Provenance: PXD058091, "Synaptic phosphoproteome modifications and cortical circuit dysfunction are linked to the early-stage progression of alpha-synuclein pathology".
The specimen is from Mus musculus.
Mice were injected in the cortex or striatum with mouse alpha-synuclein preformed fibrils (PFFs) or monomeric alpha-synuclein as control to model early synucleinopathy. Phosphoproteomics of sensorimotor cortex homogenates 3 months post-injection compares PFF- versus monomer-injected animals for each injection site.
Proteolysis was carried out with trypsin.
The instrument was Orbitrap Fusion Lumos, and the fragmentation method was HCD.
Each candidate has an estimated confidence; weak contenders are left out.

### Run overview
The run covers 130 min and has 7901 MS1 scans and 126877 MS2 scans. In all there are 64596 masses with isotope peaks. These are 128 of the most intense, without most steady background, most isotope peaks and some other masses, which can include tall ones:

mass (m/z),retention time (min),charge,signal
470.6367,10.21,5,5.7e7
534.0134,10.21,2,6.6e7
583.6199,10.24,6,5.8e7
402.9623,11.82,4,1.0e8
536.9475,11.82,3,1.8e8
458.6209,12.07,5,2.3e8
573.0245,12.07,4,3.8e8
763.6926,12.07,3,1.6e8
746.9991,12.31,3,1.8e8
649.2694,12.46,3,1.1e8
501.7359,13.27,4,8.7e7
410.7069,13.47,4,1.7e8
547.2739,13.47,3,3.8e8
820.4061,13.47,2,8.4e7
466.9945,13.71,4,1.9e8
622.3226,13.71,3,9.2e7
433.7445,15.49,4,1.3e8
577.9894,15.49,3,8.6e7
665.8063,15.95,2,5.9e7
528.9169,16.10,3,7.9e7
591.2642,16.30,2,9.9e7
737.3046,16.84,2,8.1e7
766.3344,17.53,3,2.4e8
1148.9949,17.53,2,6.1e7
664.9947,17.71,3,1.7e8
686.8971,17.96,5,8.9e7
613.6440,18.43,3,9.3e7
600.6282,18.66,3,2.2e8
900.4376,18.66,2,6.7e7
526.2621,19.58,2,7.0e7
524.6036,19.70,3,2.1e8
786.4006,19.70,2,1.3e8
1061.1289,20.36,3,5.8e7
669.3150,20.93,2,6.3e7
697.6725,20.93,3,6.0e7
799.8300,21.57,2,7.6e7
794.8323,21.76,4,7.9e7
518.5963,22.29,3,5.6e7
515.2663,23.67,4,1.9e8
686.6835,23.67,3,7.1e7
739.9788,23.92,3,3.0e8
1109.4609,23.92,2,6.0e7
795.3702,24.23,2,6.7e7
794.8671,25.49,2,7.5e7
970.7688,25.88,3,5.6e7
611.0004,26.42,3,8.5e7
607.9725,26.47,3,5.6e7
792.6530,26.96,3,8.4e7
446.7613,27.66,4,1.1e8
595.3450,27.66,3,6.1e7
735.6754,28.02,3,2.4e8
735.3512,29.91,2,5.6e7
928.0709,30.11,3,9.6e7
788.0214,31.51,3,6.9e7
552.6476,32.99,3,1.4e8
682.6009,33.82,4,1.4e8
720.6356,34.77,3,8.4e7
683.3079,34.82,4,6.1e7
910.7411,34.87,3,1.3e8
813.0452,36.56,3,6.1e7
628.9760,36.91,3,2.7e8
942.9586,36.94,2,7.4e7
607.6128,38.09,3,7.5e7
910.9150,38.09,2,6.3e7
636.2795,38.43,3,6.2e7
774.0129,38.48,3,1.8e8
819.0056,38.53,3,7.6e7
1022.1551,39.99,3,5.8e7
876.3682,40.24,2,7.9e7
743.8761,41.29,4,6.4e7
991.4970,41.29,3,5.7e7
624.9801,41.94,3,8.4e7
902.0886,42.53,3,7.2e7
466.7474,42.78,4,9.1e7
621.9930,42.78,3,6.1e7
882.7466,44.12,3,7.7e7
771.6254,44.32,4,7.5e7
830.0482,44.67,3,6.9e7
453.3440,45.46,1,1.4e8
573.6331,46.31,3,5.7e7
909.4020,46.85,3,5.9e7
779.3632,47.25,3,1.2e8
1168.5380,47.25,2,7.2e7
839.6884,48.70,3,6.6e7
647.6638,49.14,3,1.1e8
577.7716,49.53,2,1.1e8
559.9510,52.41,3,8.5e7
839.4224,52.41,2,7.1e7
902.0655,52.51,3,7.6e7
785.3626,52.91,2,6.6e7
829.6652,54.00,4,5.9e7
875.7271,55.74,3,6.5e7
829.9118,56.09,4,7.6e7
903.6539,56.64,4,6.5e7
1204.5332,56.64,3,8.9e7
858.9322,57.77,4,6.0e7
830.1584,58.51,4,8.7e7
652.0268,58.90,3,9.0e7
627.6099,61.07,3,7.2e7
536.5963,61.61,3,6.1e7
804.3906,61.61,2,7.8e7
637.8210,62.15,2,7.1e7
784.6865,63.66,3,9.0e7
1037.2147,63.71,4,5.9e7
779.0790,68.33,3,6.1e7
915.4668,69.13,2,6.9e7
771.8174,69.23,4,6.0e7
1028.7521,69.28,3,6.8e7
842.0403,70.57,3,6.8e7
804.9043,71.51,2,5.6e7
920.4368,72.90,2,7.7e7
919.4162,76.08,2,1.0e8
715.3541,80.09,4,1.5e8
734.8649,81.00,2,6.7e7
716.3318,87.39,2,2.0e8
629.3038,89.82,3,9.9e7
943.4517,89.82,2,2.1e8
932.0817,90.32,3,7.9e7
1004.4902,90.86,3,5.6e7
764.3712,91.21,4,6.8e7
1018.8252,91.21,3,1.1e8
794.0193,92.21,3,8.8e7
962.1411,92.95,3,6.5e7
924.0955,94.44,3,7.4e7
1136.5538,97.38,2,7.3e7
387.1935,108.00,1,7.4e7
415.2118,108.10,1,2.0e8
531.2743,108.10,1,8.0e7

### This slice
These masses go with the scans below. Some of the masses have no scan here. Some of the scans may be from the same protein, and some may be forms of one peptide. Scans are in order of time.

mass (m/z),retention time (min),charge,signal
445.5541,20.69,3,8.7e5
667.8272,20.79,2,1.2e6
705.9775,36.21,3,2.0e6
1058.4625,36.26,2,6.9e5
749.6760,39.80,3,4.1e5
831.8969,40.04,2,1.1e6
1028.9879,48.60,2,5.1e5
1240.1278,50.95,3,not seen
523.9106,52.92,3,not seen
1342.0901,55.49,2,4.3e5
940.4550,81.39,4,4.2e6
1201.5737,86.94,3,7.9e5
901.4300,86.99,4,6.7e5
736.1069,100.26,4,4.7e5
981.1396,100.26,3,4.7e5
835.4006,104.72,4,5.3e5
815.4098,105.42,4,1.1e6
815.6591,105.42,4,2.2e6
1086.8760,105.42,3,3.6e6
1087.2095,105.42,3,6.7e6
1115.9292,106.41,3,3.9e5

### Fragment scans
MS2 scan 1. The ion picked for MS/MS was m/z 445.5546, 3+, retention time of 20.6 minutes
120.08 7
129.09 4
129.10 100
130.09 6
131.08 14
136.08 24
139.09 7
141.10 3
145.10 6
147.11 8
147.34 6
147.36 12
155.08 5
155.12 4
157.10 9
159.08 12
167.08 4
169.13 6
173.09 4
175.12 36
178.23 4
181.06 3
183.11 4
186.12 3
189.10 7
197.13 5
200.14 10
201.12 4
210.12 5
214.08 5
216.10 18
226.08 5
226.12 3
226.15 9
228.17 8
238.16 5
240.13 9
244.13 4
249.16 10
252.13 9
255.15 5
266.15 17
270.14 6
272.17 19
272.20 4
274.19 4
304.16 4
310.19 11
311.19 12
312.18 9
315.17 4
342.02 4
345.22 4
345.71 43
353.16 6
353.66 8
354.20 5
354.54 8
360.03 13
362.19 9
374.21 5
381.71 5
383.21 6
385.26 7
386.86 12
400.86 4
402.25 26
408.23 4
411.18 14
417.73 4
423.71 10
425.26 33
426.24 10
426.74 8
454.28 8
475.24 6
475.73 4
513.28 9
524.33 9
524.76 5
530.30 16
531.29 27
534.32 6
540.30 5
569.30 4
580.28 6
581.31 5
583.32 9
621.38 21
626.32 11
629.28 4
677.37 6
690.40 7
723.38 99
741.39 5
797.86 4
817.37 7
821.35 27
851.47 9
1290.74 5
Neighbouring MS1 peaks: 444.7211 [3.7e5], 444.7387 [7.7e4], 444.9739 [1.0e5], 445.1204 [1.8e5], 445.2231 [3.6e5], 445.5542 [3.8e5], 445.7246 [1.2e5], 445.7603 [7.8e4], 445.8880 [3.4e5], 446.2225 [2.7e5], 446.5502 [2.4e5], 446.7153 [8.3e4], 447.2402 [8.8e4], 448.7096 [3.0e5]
Proposed peptides:
1. ASQVKPGDS[Phospho]LPR (prob. 99%)
Source protein: Alpha-2A adrenergic receptor (Adra2a, Q01338)
Fragment matches:
723.38 y7-H3PO4
175.12 y1
821.35 y7
272.17 y2
131.08 a2
411.18 y7++
159.08 b2
626.32 y6-H3PO4
426.24 y8-H3PO4++
362.19 y7-H3PO4++
583.32 y11-H3PO4++
851.47 y8-H3PO4
454.28 y4-H3PO4
385.26 y3
475.24 y8++
580.28 y10-NH3++
255.15 y2-NH3
524.76 y9++
569.30 y5-H3PO4
315.17 internal SQV

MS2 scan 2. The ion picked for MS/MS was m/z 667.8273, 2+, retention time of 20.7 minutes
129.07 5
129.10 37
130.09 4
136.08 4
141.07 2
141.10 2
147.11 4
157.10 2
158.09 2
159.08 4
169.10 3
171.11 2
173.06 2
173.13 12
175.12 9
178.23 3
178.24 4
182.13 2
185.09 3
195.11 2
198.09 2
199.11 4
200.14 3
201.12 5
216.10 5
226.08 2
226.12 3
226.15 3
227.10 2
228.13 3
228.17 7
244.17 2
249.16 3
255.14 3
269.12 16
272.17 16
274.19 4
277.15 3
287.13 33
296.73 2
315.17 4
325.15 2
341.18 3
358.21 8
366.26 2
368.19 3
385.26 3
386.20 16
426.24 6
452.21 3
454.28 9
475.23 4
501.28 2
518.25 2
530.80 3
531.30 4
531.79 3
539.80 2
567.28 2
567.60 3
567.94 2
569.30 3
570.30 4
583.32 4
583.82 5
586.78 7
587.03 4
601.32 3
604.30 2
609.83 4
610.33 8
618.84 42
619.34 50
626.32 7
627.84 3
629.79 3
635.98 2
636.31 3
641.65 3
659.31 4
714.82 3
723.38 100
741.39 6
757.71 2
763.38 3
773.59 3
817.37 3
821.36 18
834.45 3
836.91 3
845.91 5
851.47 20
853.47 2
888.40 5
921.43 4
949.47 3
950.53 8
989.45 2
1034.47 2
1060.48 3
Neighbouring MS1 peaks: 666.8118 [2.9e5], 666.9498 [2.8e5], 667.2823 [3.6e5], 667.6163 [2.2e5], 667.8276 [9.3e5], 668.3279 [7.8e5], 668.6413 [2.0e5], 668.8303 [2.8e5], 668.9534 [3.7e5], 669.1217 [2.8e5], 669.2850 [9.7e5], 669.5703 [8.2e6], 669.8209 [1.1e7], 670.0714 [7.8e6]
Same neutral mass as scan 1, at another charge and at about the same time. Recurring here: that scan's b2, y1, y2, y3, y7 and y8++.
Proposed peptides:
1. ASQVKPGDS[Phospho]LPR (prob. 99%)
Source protein: Alpha-2A adrenergic receptor (Adra2a, Q01338)
Fragment matches:
723.38 y7-H3PO4
619.34 parent-H3PO4++ 13C
618.84 parent-H3PO4++
287.13 b3
851.47 y8-H3PO4
821.36 y7
269.12 b3-H2O
272.17 y2
386.20 b4
175.12 y1
454.28 y4-H3PO4
950.53 y9-H3PO4
358.21 a4
228.17 internal VK
626.32 y6-H3PO4
426.24 y8-H3PO4++
216.10 internal SQ
583.82 y11-H3PO4++ 13C
659.31 parent-NH3++
159.08 b2
315.17 internal SQV
583.32 y11-H3PO4++
475.23 y8++
200.14 internal QV-CO
385.26 y3
228.13 internal QV
569.30 y5-H3PO4
255.14 y2-NH3
368.19 b4-H2O
226.15 internal KP
539.80 y10-H3PO4++
198.09 internal SQ-H2O
141.07 b2-H2O
158.09 y1-NH3
173.06 internal GD

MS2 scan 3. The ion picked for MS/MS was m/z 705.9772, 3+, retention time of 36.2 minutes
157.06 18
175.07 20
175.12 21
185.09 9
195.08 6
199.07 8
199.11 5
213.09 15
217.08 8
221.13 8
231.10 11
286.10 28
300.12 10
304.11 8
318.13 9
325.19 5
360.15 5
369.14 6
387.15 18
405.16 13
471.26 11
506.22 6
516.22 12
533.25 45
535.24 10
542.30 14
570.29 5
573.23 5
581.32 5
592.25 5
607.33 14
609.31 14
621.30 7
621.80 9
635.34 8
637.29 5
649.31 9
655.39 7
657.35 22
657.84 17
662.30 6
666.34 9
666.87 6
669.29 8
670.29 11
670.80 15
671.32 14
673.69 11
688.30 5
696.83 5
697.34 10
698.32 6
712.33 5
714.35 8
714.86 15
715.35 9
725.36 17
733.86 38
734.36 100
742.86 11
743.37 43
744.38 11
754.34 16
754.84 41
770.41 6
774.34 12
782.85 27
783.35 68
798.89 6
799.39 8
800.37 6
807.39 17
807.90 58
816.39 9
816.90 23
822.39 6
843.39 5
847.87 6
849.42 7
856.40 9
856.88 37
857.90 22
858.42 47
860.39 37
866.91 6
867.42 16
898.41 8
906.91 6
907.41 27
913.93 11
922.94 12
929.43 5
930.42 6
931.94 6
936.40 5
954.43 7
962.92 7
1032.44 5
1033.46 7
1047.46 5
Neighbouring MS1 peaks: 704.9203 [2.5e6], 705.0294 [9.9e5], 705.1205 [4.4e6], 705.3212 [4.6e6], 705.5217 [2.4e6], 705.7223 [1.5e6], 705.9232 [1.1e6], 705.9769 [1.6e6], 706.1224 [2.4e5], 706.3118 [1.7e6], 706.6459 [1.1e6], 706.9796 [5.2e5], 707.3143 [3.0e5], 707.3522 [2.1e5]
Proposed peptides:
1. SSETFGPAGVRS[Phospho]PTEPTC[Carbamidomethyl]R (prob. 99%)
Source protein: Bridge-like lipid transfer protein family member 1 (Bltp1, A2AAE1)
Fragment matches:
533.25 y4
733.86 y14-H3PO4++
860.39 y7
286.10 b3-H2O
782.85 y14++
175.12 y1
175.07 b2
387.15 b4-H2O
157.06 b2-H2O
807.39 y15-H3PO4++
754.34 y13++
670.80 y11++ 13C
405.16 b4
516.22 y4-NH3
774.34 y14-NH3++
670.29 y11++
856.40 y15++
621.80 y11-H3PO4++ 13C
318.13 y2-NH3
304.11 b3
621.30 y11-H3PO4++
962.92 y17-NH3++
847.87 y15-NH3++
662.30 y5
906.91 y16++
592.25 y9++
688.30 b7-H2O
325.19 internal PAGV

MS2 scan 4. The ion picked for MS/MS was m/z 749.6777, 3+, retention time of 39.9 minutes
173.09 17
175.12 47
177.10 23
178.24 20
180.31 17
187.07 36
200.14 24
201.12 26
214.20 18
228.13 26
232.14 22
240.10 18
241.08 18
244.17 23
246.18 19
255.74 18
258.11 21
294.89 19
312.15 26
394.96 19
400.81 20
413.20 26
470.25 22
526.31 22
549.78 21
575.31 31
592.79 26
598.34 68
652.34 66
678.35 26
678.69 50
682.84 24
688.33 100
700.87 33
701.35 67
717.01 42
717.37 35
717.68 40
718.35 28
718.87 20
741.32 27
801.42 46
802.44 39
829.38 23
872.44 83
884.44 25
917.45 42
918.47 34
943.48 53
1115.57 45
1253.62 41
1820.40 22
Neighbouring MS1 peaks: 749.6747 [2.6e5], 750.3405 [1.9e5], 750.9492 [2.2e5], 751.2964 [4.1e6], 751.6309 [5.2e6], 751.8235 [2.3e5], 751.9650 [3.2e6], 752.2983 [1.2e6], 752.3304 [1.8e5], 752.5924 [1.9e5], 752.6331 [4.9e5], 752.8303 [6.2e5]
Proposed peptides:
1. RQQGKSLS[Phospho]S[Phospho]PTDNLELSAR (prob. 50%)
2. RQQGKS[Phospho]LSS[Phospho]PTDNLELSAR (prob. 35%)
Source protein: ARF GTPase-activating protein GIT1 (Git1, Q68FF6)
Fragment matches, assuming the first:
598.34 b5
175.12 y1
1115.57 y10
717.01 parent-H3PO4+++
917.45 y8
802.44 y7
575.31 y5
592.79 y11-H3PO4++
470.25 b4
549.78 y10-NH3++

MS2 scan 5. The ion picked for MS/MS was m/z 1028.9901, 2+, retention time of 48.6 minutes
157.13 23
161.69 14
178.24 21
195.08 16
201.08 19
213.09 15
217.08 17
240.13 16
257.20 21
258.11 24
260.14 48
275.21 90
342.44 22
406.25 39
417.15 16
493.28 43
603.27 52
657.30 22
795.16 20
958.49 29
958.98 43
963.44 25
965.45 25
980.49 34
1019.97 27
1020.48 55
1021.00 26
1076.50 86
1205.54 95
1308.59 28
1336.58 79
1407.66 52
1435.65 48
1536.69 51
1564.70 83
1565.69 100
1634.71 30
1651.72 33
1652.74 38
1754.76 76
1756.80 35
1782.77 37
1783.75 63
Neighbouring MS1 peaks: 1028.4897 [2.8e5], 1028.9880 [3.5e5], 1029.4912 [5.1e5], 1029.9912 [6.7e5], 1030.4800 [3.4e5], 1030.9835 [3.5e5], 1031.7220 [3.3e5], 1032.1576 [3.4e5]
Proposed peptides:
1. LAEQAERYDEMVESMKK (prob. 90%)
Source protein: 14-3-3 protein epsilon (Ywhae, P62259)
Fragment matches:
1205.54 b10
275.21 y2
1076.50 b9
1564.70 b13
1336.58 b11
1754.76 a15
1020.48 parent-NH3++
1407.66 a12
603.27 b10++
1536.69 a13
1435.65 b12
260.14 internal MK
493.28 y4
406.25 y3
1652.74 b14 13C
1782.77 b15
1651.72 b14
1308.59 a11
963.44 y16-H2O++
258.11 internal EQ
157.13 a2
257.20 y2-H2O
201.08 internal AE

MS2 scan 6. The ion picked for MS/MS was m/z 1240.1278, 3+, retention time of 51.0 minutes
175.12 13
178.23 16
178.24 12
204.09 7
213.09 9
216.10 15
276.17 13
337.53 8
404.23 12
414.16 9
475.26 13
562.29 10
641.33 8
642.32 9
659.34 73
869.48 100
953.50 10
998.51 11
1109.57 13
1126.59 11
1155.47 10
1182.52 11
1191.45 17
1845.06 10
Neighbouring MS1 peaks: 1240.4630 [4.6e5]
Proposed peptides:
1. SQS[Phospho]ELDDQHDYDS[Phospho]VAS[Phospho]DEDTDQEPLPSAGATR (prob. 20%)
2. SQSELDDQHDY[Phospho]DS[Phospho]VAS[Phospho]DEDTDQEPLPSAGATR (prob. 10%)
3. SQS[Phospho]ELDDQHDY[Phospho]DSVAS[Phospho]DEDTDQEPLPSAGATR (prob. 10%)
4. SQS[Phospho]ELDDQHDY[Phospho]DS[Phospho]VASDEDTDQEPLPSAGATR (prob. 10%)
Source protein: ARF GTPase-activating protein GIT1 (Git1, Q68FF6), if the peptide is right
Fragment matches, assuming the first:
869.48 y9
659.34 y7
216.10 b2
475.26 y5
276.17 y2
175.12 y1
404.23 y4
1126.59 y11
562.29 y6
414.16 b4-H3PO4
642.32 y7-NH3

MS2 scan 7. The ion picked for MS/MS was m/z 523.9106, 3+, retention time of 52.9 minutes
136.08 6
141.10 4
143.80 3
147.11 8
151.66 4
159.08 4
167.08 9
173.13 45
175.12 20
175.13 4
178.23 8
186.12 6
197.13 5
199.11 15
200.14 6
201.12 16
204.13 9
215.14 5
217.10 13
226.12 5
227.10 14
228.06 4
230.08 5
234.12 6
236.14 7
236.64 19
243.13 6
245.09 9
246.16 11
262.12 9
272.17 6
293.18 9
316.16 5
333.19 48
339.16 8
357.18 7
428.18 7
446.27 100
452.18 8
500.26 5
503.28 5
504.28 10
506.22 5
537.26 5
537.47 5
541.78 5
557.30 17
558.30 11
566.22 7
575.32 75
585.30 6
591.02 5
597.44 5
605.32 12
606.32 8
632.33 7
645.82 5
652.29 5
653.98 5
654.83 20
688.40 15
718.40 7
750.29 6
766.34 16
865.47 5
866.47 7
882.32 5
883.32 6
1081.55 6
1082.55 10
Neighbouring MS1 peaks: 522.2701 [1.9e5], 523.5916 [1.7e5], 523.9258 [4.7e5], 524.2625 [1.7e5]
Proposed peptides:
1. SLSS[Phospho]PTDNLELSAR (prob. 75%)
2. SLS[Phospho]SPTDNLELSAR (prob. 20%)
3. SLSSPT[Phospho]DNLELSAR (prob. 5%)
Source protein: ARF GTPase-activating protein GIT1 (Git1, Q68FF6)
Fragment matches, assuming the first:
446.27 y4
575.32 y5
333.19 y3
173.13 a2
175.12 y1
557.30 y5-H2O
201.12 b2
199.11 internal PT
688.40 y6
246.16 y2
357.18 b4-H3PO4
428.18 internal PTDN
243.13 internal LE
883.32 b8 13C
882.32 b8
215.14 internal LE-CO
316.16 y3-NH3
230.08 internal DN
159.08 internal SA

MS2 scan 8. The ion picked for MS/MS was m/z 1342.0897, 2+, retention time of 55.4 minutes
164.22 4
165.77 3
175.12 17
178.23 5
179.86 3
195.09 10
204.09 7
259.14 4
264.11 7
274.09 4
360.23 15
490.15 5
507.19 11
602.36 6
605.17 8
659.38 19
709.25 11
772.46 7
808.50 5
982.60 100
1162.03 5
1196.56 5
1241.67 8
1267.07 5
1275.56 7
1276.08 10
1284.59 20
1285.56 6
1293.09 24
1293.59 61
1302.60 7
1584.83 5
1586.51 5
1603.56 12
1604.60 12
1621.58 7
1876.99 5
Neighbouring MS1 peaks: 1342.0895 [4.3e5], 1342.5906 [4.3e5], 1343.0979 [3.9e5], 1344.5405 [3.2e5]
Proposed peptides:
1. HGS[Phospho]GADSDYENTQSGDPLLGLEGKR (prob. 95%)
Source protein: ARF GTPase-activating protein GIT1 (Git1, Q68FF6)
Fragment matches:
982.60 y9
1293.59 parent-H3PO4++ 13C
1293.09 parent-H3PO4++
659.38 y6
175.12 y1
360.23 y3
507.19 b6-H3PO4
709.25 b8-H3PO4
195.09 b2
605.17 b6
1241.67 y12
264.11 b3-H3PO4
772.46 y7
602.36 y5
490.15 b5
1586.51 b15
1584.83 y15

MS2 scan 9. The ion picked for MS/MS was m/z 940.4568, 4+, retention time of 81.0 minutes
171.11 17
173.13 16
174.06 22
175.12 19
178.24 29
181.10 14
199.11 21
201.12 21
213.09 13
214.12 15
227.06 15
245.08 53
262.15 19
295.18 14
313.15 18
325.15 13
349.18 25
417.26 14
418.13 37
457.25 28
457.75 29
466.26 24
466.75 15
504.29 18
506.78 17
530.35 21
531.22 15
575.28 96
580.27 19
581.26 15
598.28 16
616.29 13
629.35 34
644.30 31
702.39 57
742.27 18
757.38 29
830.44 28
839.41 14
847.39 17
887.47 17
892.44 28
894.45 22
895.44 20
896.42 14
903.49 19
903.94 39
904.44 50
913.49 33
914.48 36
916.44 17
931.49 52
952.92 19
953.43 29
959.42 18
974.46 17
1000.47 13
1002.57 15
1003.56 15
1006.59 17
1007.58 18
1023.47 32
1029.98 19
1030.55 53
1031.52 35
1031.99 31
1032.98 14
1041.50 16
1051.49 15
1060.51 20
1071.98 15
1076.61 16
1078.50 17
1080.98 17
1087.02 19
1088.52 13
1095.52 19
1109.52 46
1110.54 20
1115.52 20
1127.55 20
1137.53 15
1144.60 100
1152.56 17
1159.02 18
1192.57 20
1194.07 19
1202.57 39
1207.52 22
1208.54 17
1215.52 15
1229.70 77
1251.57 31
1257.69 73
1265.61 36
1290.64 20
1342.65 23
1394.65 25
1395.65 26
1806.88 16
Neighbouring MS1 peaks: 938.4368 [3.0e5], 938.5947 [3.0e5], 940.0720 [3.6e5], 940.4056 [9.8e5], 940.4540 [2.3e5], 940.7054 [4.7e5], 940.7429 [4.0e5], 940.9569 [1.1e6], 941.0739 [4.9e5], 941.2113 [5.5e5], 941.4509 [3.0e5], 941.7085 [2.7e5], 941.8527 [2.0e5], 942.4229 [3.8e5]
Proposed peptides:
1. RLFLGDQTVNLPTSGPGTPDSIEGVSQHLS[Phospho]PESSR (prob. 99%)
Source protein: Bridge-like lipid transfer protein family member 1 (Bltp1, A2AAE1)
Fragment matches:
1144.60 b10
575.28 y5
1229.70 a11
1257.69 b11
702.39 b6
1030.55 b9
931.49 b8
904.44 y17-H3PO4++ 13C
1109.52 y10-H3PO4
903.94 y17-H3PO4++
1202.57 y24-H3PO4++
914.48 b8-NH3
1265.61 y12-H3PO4
629.35 b11++
913.49 b8-H2O
644.30 y6-H3PO4
1251.57 y24++
757.38 y7-H3PO4
953.43 y17++ 13C
457.75 b8-H2O++ 13C
457.25 b8-H2O++
830.44 b7
1395.65 y13-H3PO4 13C
349.18 y3
1394.65 y13-H3PO4
466.26 b8++
894.45 y8-H3PO4
1207.52 y10
530.35 b4
199.11 internal PT
201.12 internal TV
175.12 y1
262.15 y2
952.92 y17++
742.27 y6
313.15 internal GPGT
506.78 b9-H2O++
171.11 internal LG
1806.88 y17-H3PO4
173.13 internal TV-CO
1071.98 y20-NH3++
1137.53 b32+++
1002.57 a9
214.12 internal VN
181.10 internal PT-H2O
417.26 b3
213.09 internal PD

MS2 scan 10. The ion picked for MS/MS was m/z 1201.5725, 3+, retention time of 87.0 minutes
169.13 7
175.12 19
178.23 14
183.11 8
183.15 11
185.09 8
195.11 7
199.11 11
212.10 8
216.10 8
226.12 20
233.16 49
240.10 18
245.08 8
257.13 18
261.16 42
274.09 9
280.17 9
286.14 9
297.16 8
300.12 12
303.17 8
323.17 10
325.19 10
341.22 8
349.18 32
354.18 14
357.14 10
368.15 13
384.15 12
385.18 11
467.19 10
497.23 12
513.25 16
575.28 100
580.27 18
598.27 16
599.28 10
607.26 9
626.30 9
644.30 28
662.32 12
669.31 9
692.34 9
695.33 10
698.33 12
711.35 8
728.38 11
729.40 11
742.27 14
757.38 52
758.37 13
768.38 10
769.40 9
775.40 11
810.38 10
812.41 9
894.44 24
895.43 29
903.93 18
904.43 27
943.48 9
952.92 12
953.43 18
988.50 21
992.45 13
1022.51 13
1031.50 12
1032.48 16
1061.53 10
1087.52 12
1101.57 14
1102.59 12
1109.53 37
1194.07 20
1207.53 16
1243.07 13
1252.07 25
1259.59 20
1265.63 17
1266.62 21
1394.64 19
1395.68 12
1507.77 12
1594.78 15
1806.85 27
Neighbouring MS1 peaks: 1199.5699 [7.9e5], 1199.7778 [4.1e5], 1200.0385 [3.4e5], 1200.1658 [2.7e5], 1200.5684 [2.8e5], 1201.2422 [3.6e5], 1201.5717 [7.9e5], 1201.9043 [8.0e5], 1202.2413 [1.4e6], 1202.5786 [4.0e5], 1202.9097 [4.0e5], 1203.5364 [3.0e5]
Relative to scan 9, this peptide measures about 156.10 Da lighter. Recurring here: scan 9's y1, y3, y5, y6, y10 and y17++. Moved by the same mass: scan 9's b3 to 261.16 (b2 here), b8 to 775.40 (b7 here), b10 to 988.50 (b9 here).
Proposed peptides:
1. LFLGDQTVNLPTSGPGTPDSIEGVSQHLS[Phospho]PESSR (prob. 90%)
Source protein: Bridge-like lipid transfer protein family member 1 (Bltp1, A2AAE1)
Fragment matches:
575.28 y5
757.38 b7-H2O
233.16 a2
261.16 b2
1109.53 y10-H3PO4
349.18 y3
644.30 y6-H3PO4
1806.85 y17-H3PO4
904.43 y17-H3PO4++ 13C
894.44 y8-H3PO4
988.50 b9
1266.62 y12-H3PO4 13C
1394.64 y13-H3PO4
175.12 y1
903.93 y17-H3PO4++
1265.63 y12-H3PO4
1207.53 y10
1594.78 y15-H3PO4
742.27 y6
1243.07 y24-NH3++
1022.51 y9-H3PO4
758.37 b7-NH3
952.92 y17++
300.12 internal PDS
1507.77 y14-H3PO4
497.23 internal PTSGPG
1031.50 y20-H3PO4++
199.11 internal PT
775.40 b7
325.19 internal NLP
286.14 internal LGD
216.10 internal SQ
212.10 internal GPG

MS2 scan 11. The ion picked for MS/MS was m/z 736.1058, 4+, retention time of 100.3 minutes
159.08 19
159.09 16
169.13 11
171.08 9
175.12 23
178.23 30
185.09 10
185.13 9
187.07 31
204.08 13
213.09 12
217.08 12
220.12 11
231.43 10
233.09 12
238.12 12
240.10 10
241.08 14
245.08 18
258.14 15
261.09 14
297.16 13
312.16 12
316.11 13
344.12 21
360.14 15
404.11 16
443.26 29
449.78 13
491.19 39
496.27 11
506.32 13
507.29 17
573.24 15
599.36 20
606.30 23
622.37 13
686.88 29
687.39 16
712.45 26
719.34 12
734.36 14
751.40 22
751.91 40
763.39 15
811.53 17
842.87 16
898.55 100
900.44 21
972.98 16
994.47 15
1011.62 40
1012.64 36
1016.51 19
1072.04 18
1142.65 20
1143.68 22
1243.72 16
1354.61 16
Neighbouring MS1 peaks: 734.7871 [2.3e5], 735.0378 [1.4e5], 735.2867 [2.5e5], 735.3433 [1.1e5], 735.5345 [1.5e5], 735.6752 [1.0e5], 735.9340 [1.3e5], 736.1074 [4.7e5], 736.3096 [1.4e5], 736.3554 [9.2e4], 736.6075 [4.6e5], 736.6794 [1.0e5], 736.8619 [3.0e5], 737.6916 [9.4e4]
Proposed peptides:
1. ADEQLKQSLS[Phospho]EMEETMLSVLRPAQK (prob. 85%)
2. ADEQLKQS[Phospho]LSEMEETMLSVLRPAQK (prob. 15%)
Source protein: Bridge-like lipid transfer protein family member 1 (Bltp1, A2AAE1)
Fragment matches, assuming the first:
898.55 y8
1011.62 y9
187.07 b2
686.88 y12++
443.26 y4
712.45 y6
606.30 b11-H3PO4++
751.40 y13++
900.44 b8
599.36 y5
1142.65 y10
159.08 a2
245.08 internal DE
811.53 y7
1243.72 y11
360.14 internal EET
258.14 y2-NH3
261.09 internal EM
316.11 b3
297.16 internal PAQ
506.32 y9++
622.37 y11++
449.78 y8++
217.08 internal DE-CO
233.09 internal TM

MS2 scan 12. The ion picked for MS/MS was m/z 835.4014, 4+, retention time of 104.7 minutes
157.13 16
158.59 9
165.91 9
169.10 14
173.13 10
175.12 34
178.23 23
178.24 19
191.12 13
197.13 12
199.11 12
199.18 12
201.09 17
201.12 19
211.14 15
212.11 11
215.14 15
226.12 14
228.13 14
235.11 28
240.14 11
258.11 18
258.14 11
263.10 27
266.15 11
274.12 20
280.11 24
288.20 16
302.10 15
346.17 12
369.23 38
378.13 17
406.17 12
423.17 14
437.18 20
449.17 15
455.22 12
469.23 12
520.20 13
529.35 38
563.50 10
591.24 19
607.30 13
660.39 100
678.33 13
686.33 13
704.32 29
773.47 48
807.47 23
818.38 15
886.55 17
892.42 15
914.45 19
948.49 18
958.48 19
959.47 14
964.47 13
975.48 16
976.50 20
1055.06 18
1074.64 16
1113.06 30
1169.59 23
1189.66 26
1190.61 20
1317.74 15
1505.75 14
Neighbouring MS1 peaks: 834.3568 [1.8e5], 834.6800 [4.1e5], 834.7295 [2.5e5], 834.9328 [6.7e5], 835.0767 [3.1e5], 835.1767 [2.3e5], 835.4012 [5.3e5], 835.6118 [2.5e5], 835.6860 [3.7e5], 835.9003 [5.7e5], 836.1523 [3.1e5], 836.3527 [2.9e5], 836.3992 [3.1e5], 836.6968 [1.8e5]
Proposed peptides:
1. AAFDDAIAELDTLS[Phospho]EESYKDSTLIMQLLR (prob. 50%)
2. AAFDDAIAELDT[Phospho]LSEESYKDSTLIMQLLR (prob. 25%)
3. AAFDDAIAELDTLSEES[Phospho]YKDSTLIMQLLR (prob. 15%)
Source protein: 14-3-3 protein epsilon (Ywhae, P62259)
Fragment matches, assuming the first:
660.39 y5
773.47 y6
529.35 y4
175.12 y1
704.32 b7
1189.66 y10
591.24 b6
1055.06 y18-H3PO4++
886.55 y7
378.13 internal FDD
288.20 y2
1074.64 y9
1317.74 y11
302.10 internal DDA
449.17 internal AFDD
520.20 b5

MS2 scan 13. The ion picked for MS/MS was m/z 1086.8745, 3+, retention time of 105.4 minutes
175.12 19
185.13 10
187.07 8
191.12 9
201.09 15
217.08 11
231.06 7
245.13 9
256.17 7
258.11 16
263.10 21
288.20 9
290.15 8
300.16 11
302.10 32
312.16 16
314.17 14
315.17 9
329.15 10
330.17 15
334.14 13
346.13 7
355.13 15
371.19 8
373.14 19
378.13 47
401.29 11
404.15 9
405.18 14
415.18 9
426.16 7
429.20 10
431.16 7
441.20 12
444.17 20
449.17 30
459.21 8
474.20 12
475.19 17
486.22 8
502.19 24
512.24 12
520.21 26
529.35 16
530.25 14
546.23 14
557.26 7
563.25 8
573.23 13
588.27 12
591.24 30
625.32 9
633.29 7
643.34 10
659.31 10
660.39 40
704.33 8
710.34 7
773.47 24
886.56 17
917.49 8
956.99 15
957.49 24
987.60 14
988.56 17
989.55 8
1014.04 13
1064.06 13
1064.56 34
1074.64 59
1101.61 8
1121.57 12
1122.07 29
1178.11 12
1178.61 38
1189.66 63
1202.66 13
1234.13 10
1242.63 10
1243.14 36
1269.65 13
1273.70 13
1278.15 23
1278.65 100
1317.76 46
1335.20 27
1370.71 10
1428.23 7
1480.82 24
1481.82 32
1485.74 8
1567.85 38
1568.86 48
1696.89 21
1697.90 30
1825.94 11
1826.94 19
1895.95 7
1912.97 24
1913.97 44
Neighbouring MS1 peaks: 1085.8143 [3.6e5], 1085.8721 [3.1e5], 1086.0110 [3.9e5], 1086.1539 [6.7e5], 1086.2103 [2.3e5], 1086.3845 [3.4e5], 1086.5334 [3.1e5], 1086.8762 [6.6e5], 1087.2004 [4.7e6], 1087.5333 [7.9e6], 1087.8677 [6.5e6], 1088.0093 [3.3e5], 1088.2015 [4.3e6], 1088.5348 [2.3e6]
Proposed peptides:
1. AAFDDAIAELDTLSEESYKDSTLIMQLLR (prob. 99%)
Source protein: 14-3-3 protein epsilon (Ywhae, P62259)
Fragment matches:
1189.66 y10
1074.64 y9
1568.86 y13 13C
378.13 internal FDD
1317.76 y11
1913.97 y16 13C
660.39 y5
1567.85 y13
302.10 internal DDA
1481.82 y12 13C
449.17 internal AFDD
1697.90 y14 13C
591.24 b6
1122.07 y19++ 13C
520.21 b5
957.49 y16++ 13C
773.47 y6
1912.97 y16
1480.82 y12
502.19 b5-H2O
1278.15 y22++
1696.89 y14
1826.94 y15 13C
175.12 y1
886.56 y7
529.35 y4
312.16 internal LDT-H2O
330.17 internal LDT
956.99 y16++
405.18 b4
987.60 y8
314.17 internal IAE
573.23 b6-H2O
1064.06 y18++
1269.65 y22-NH3++
334.14 internal AFD
1178.11 y20++
1121.57 y19++
1825.94 y15
300.16 internal DAI
401.29 y3
429.20 internal AELD
1242.63 y21++
1234.13 y21-NH3++
288.20 y2
415.18 internal DDAI
563.25 a6
371.19 internal DAIA
290.15 b3
704.33 b7
459.21 internal ELDT
256.17 internal AIA
346.13 internal SEE
1895.95 y16-NH3

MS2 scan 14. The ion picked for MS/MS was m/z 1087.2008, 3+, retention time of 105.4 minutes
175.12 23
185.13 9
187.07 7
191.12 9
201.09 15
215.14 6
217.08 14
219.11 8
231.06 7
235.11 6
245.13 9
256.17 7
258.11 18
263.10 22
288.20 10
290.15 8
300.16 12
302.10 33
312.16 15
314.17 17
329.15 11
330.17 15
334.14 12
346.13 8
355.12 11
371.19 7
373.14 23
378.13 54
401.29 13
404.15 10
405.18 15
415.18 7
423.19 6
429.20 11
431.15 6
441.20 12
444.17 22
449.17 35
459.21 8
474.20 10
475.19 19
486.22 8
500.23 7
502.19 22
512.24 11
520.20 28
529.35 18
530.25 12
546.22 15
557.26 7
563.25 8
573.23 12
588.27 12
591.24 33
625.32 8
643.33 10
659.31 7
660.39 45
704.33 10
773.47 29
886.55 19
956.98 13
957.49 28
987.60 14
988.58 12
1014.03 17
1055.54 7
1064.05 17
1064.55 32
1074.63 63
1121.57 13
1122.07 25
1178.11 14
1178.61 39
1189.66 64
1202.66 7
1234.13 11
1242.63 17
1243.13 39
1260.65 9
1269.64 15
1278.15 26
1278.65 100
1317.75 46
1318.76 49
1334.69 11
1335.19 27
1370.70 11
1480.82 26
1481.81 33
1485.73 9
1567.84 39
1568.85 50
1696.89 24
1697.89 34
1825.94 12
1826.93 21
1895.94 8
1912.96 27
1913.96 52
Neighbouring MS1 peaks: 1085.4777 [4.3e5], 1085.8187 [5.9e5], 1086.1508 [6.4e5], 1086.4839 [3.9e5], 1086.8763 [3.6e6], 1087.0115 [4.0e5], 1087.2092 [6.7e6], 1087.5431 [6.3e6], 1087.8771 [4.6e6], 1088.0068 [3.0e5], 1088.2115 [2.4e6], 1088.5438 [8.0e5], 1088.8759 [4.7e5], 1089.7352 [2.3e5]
Proposed peptides: unidentified

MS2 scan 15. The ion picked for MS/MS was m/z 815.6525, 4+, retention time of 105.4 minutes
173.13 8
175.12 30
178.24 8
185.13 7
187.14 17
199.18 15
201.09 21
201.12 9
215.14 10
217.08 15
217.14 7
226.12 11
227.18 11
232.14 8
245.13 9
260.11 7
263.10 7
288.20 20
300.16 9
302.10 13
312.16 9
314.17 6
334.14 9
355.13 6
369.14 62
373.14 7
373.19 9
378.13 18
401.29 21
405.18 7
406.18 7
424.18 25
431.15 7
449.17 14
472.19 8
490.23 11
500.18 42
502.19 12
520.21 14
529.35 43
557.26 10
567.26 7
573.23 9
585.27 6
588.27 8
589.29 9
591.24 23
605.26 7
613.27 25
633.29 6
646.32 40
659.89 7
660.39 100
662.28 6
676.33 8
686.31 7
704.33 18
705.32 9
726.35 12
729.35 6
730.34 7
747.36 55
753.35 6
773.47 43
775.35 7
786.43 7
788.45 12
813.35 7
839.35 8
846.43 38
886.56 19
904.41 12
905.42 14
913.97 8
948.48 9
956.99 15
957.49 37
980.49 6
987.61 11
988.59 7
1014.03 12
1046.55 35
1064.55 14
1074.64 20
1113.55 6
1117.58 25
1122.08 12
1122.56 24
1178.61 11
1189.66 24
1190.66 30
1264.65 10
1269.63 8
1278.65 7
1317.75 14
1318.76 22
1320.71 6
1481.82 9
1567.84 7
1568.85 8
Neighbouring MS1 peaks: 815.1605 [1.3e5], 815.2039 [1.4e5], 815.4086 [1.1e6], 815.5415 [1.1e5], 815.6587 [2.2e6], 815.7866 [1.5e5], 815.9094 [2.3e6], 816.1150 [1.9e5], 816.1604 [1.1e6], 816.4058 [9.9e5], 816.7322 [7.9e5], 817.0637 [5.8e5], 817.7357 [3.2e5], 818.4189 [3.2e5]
Proposed peptides: no confident match

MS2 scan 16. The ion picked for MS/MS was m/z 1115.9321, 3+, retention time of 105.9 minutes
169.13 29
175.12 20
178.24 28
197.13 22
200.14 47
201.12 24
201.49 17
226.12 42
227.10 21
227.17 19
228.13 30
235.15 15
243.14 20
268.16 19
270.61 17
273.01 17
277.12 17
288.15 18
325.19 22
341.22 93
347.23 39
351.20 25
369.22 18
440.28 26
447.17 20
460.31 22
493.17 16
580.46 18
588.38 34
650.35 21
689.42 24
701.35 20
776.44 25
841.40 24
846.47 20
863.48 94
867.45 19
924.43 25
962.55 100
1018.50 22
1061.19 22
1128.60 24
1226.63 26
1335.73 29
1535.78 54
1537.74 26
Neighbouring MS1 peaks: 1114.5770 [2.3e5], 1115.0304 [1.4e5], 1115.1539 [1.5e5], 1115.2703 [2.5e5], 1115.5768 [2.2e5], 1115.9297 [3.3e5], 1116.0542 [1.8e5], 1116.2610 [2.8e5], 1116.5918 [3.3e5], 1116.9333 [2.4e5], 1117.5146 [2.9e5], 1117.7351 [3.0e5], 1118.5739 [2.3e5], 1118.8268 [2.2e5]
Proposed peptides:
1. NILVATGSEVTPFPGITIDEDTIVSSTGALSLK (prob. 90%)
Source protein: Dihydrolipoyl dehydrogenase, mitochondrial (Dld, O08749)
Fragment matches:
962.55 y10
863.48 y9
341.22 b3
1535.78 y15
200.14 a2
347.23 y3
588.38 y6
228.13 b2
440.28 b4
776.44 y8
201.12 internal VT
689.42 y7
460.31 y4
227.17 internal IL
867.45 b9-H2O
268.16 internal PGI

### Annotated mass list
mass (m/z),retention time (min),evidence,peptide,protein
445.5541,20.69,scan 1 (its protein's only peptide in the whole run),ASQVKPGDS[Phospho]LPR,Adra2a (rests on one peptide)
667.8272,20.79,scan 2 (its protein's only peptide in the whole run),ASQVKPGDS[Phospho]LPR,Adra2a (rests on one peptide)
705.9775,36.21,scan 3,SSETFGPAGVRS[Phospho]PTEPTC[Carbamidomethyl]R,Bltp1
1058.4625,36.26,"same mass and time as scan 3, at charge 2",SSETFGPAGVRS[Phospho]PTEPTC[Carbamidomethyl]R,Bltp1
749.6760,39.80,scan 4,RQQGKSLS[Phospho]S[Phospho]PTDNLELSAR (site uncertain),Git1
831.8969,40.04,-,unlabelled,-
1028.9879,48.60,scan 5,LAEQAERYDEMVESMKK,Ywhae
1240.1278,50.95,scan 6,SQS[Phospho]ELDDQHDYDS[Phospho]VAS[Phospho]DEDTDQEPLPSAGATR (only a guess),"Git1, if the peptide is right"
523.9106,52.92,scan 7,SLSS[Phospho]PTDNLELSAR (site uncertain),Git1
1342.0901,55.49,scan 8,HGS[Phospho]GADSDYENTQSGDPLLGLEGKR,Git1
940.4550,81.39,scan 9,RLFLGDQTVNLPTSGPGTPDSIEGVSQHLS[Phospho]PESSR,Bltp1
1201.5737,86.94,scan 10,LFLGDQTVNLPTSGPGTPDSIEGVSQHLS[Phospho]PESSR,Bltp1
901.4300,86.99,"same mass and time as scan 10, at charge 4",LFLGDQTVNLPTSGPGTPDSIEGVSQHLS[Phospho]PESSR,Bltp1
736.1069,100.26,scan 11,ADEQLKQSLS[Phospho]EMEETMLSVLRPAQK (site uncertain),Bltp1
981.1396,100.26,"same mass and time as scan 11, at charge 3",ADEQLKQSLS[Phospho]EMEETMLSVLRPAQK (site uncertain),Bltp1
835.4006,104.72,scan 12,AAFDDAIAELDTLS[Phospho]EESYKDSTLIMQLLR (site uncertain),Ywhae
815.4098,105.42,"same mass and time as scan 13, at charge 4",AAFDDAIAELDTLSEESYKDSTLIMQLLR,Ywhae
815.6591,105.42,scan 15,unlabelled,-
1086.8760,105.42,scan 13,AAFDDAIAELDTLSEESYKDSTLIMQLLR,Ywhae
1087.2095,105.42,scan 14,unlabelled,-
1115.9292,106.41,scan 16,NILVATGSEVTPFPGITIDEDTIVSSTGALSLK,Dld

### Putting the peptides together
- Scans 3, 9, 10 and 11: 4 peptides of Bridge-like lipid transfer protein family member 1 (Bltp1, A2AAE1). These scans cover residues 672-696, 2726-2744 and 4279-4313 of its 5005 residues.
- Scans 4, 7 and 8: 3 peptides of ARF GTPase-activating protein GIT1 (Git1, Q68FF6). These scans cover residues 363-381 and 599-623 of its 770 residues. Scan 6 may belong here too.
- Scans 5, 12 and 13: 2 peptides of 14-3-3 protein epsilon (Ywhae, P62259). These scans cover residues 13-29 and 197-225 of its 255 residues.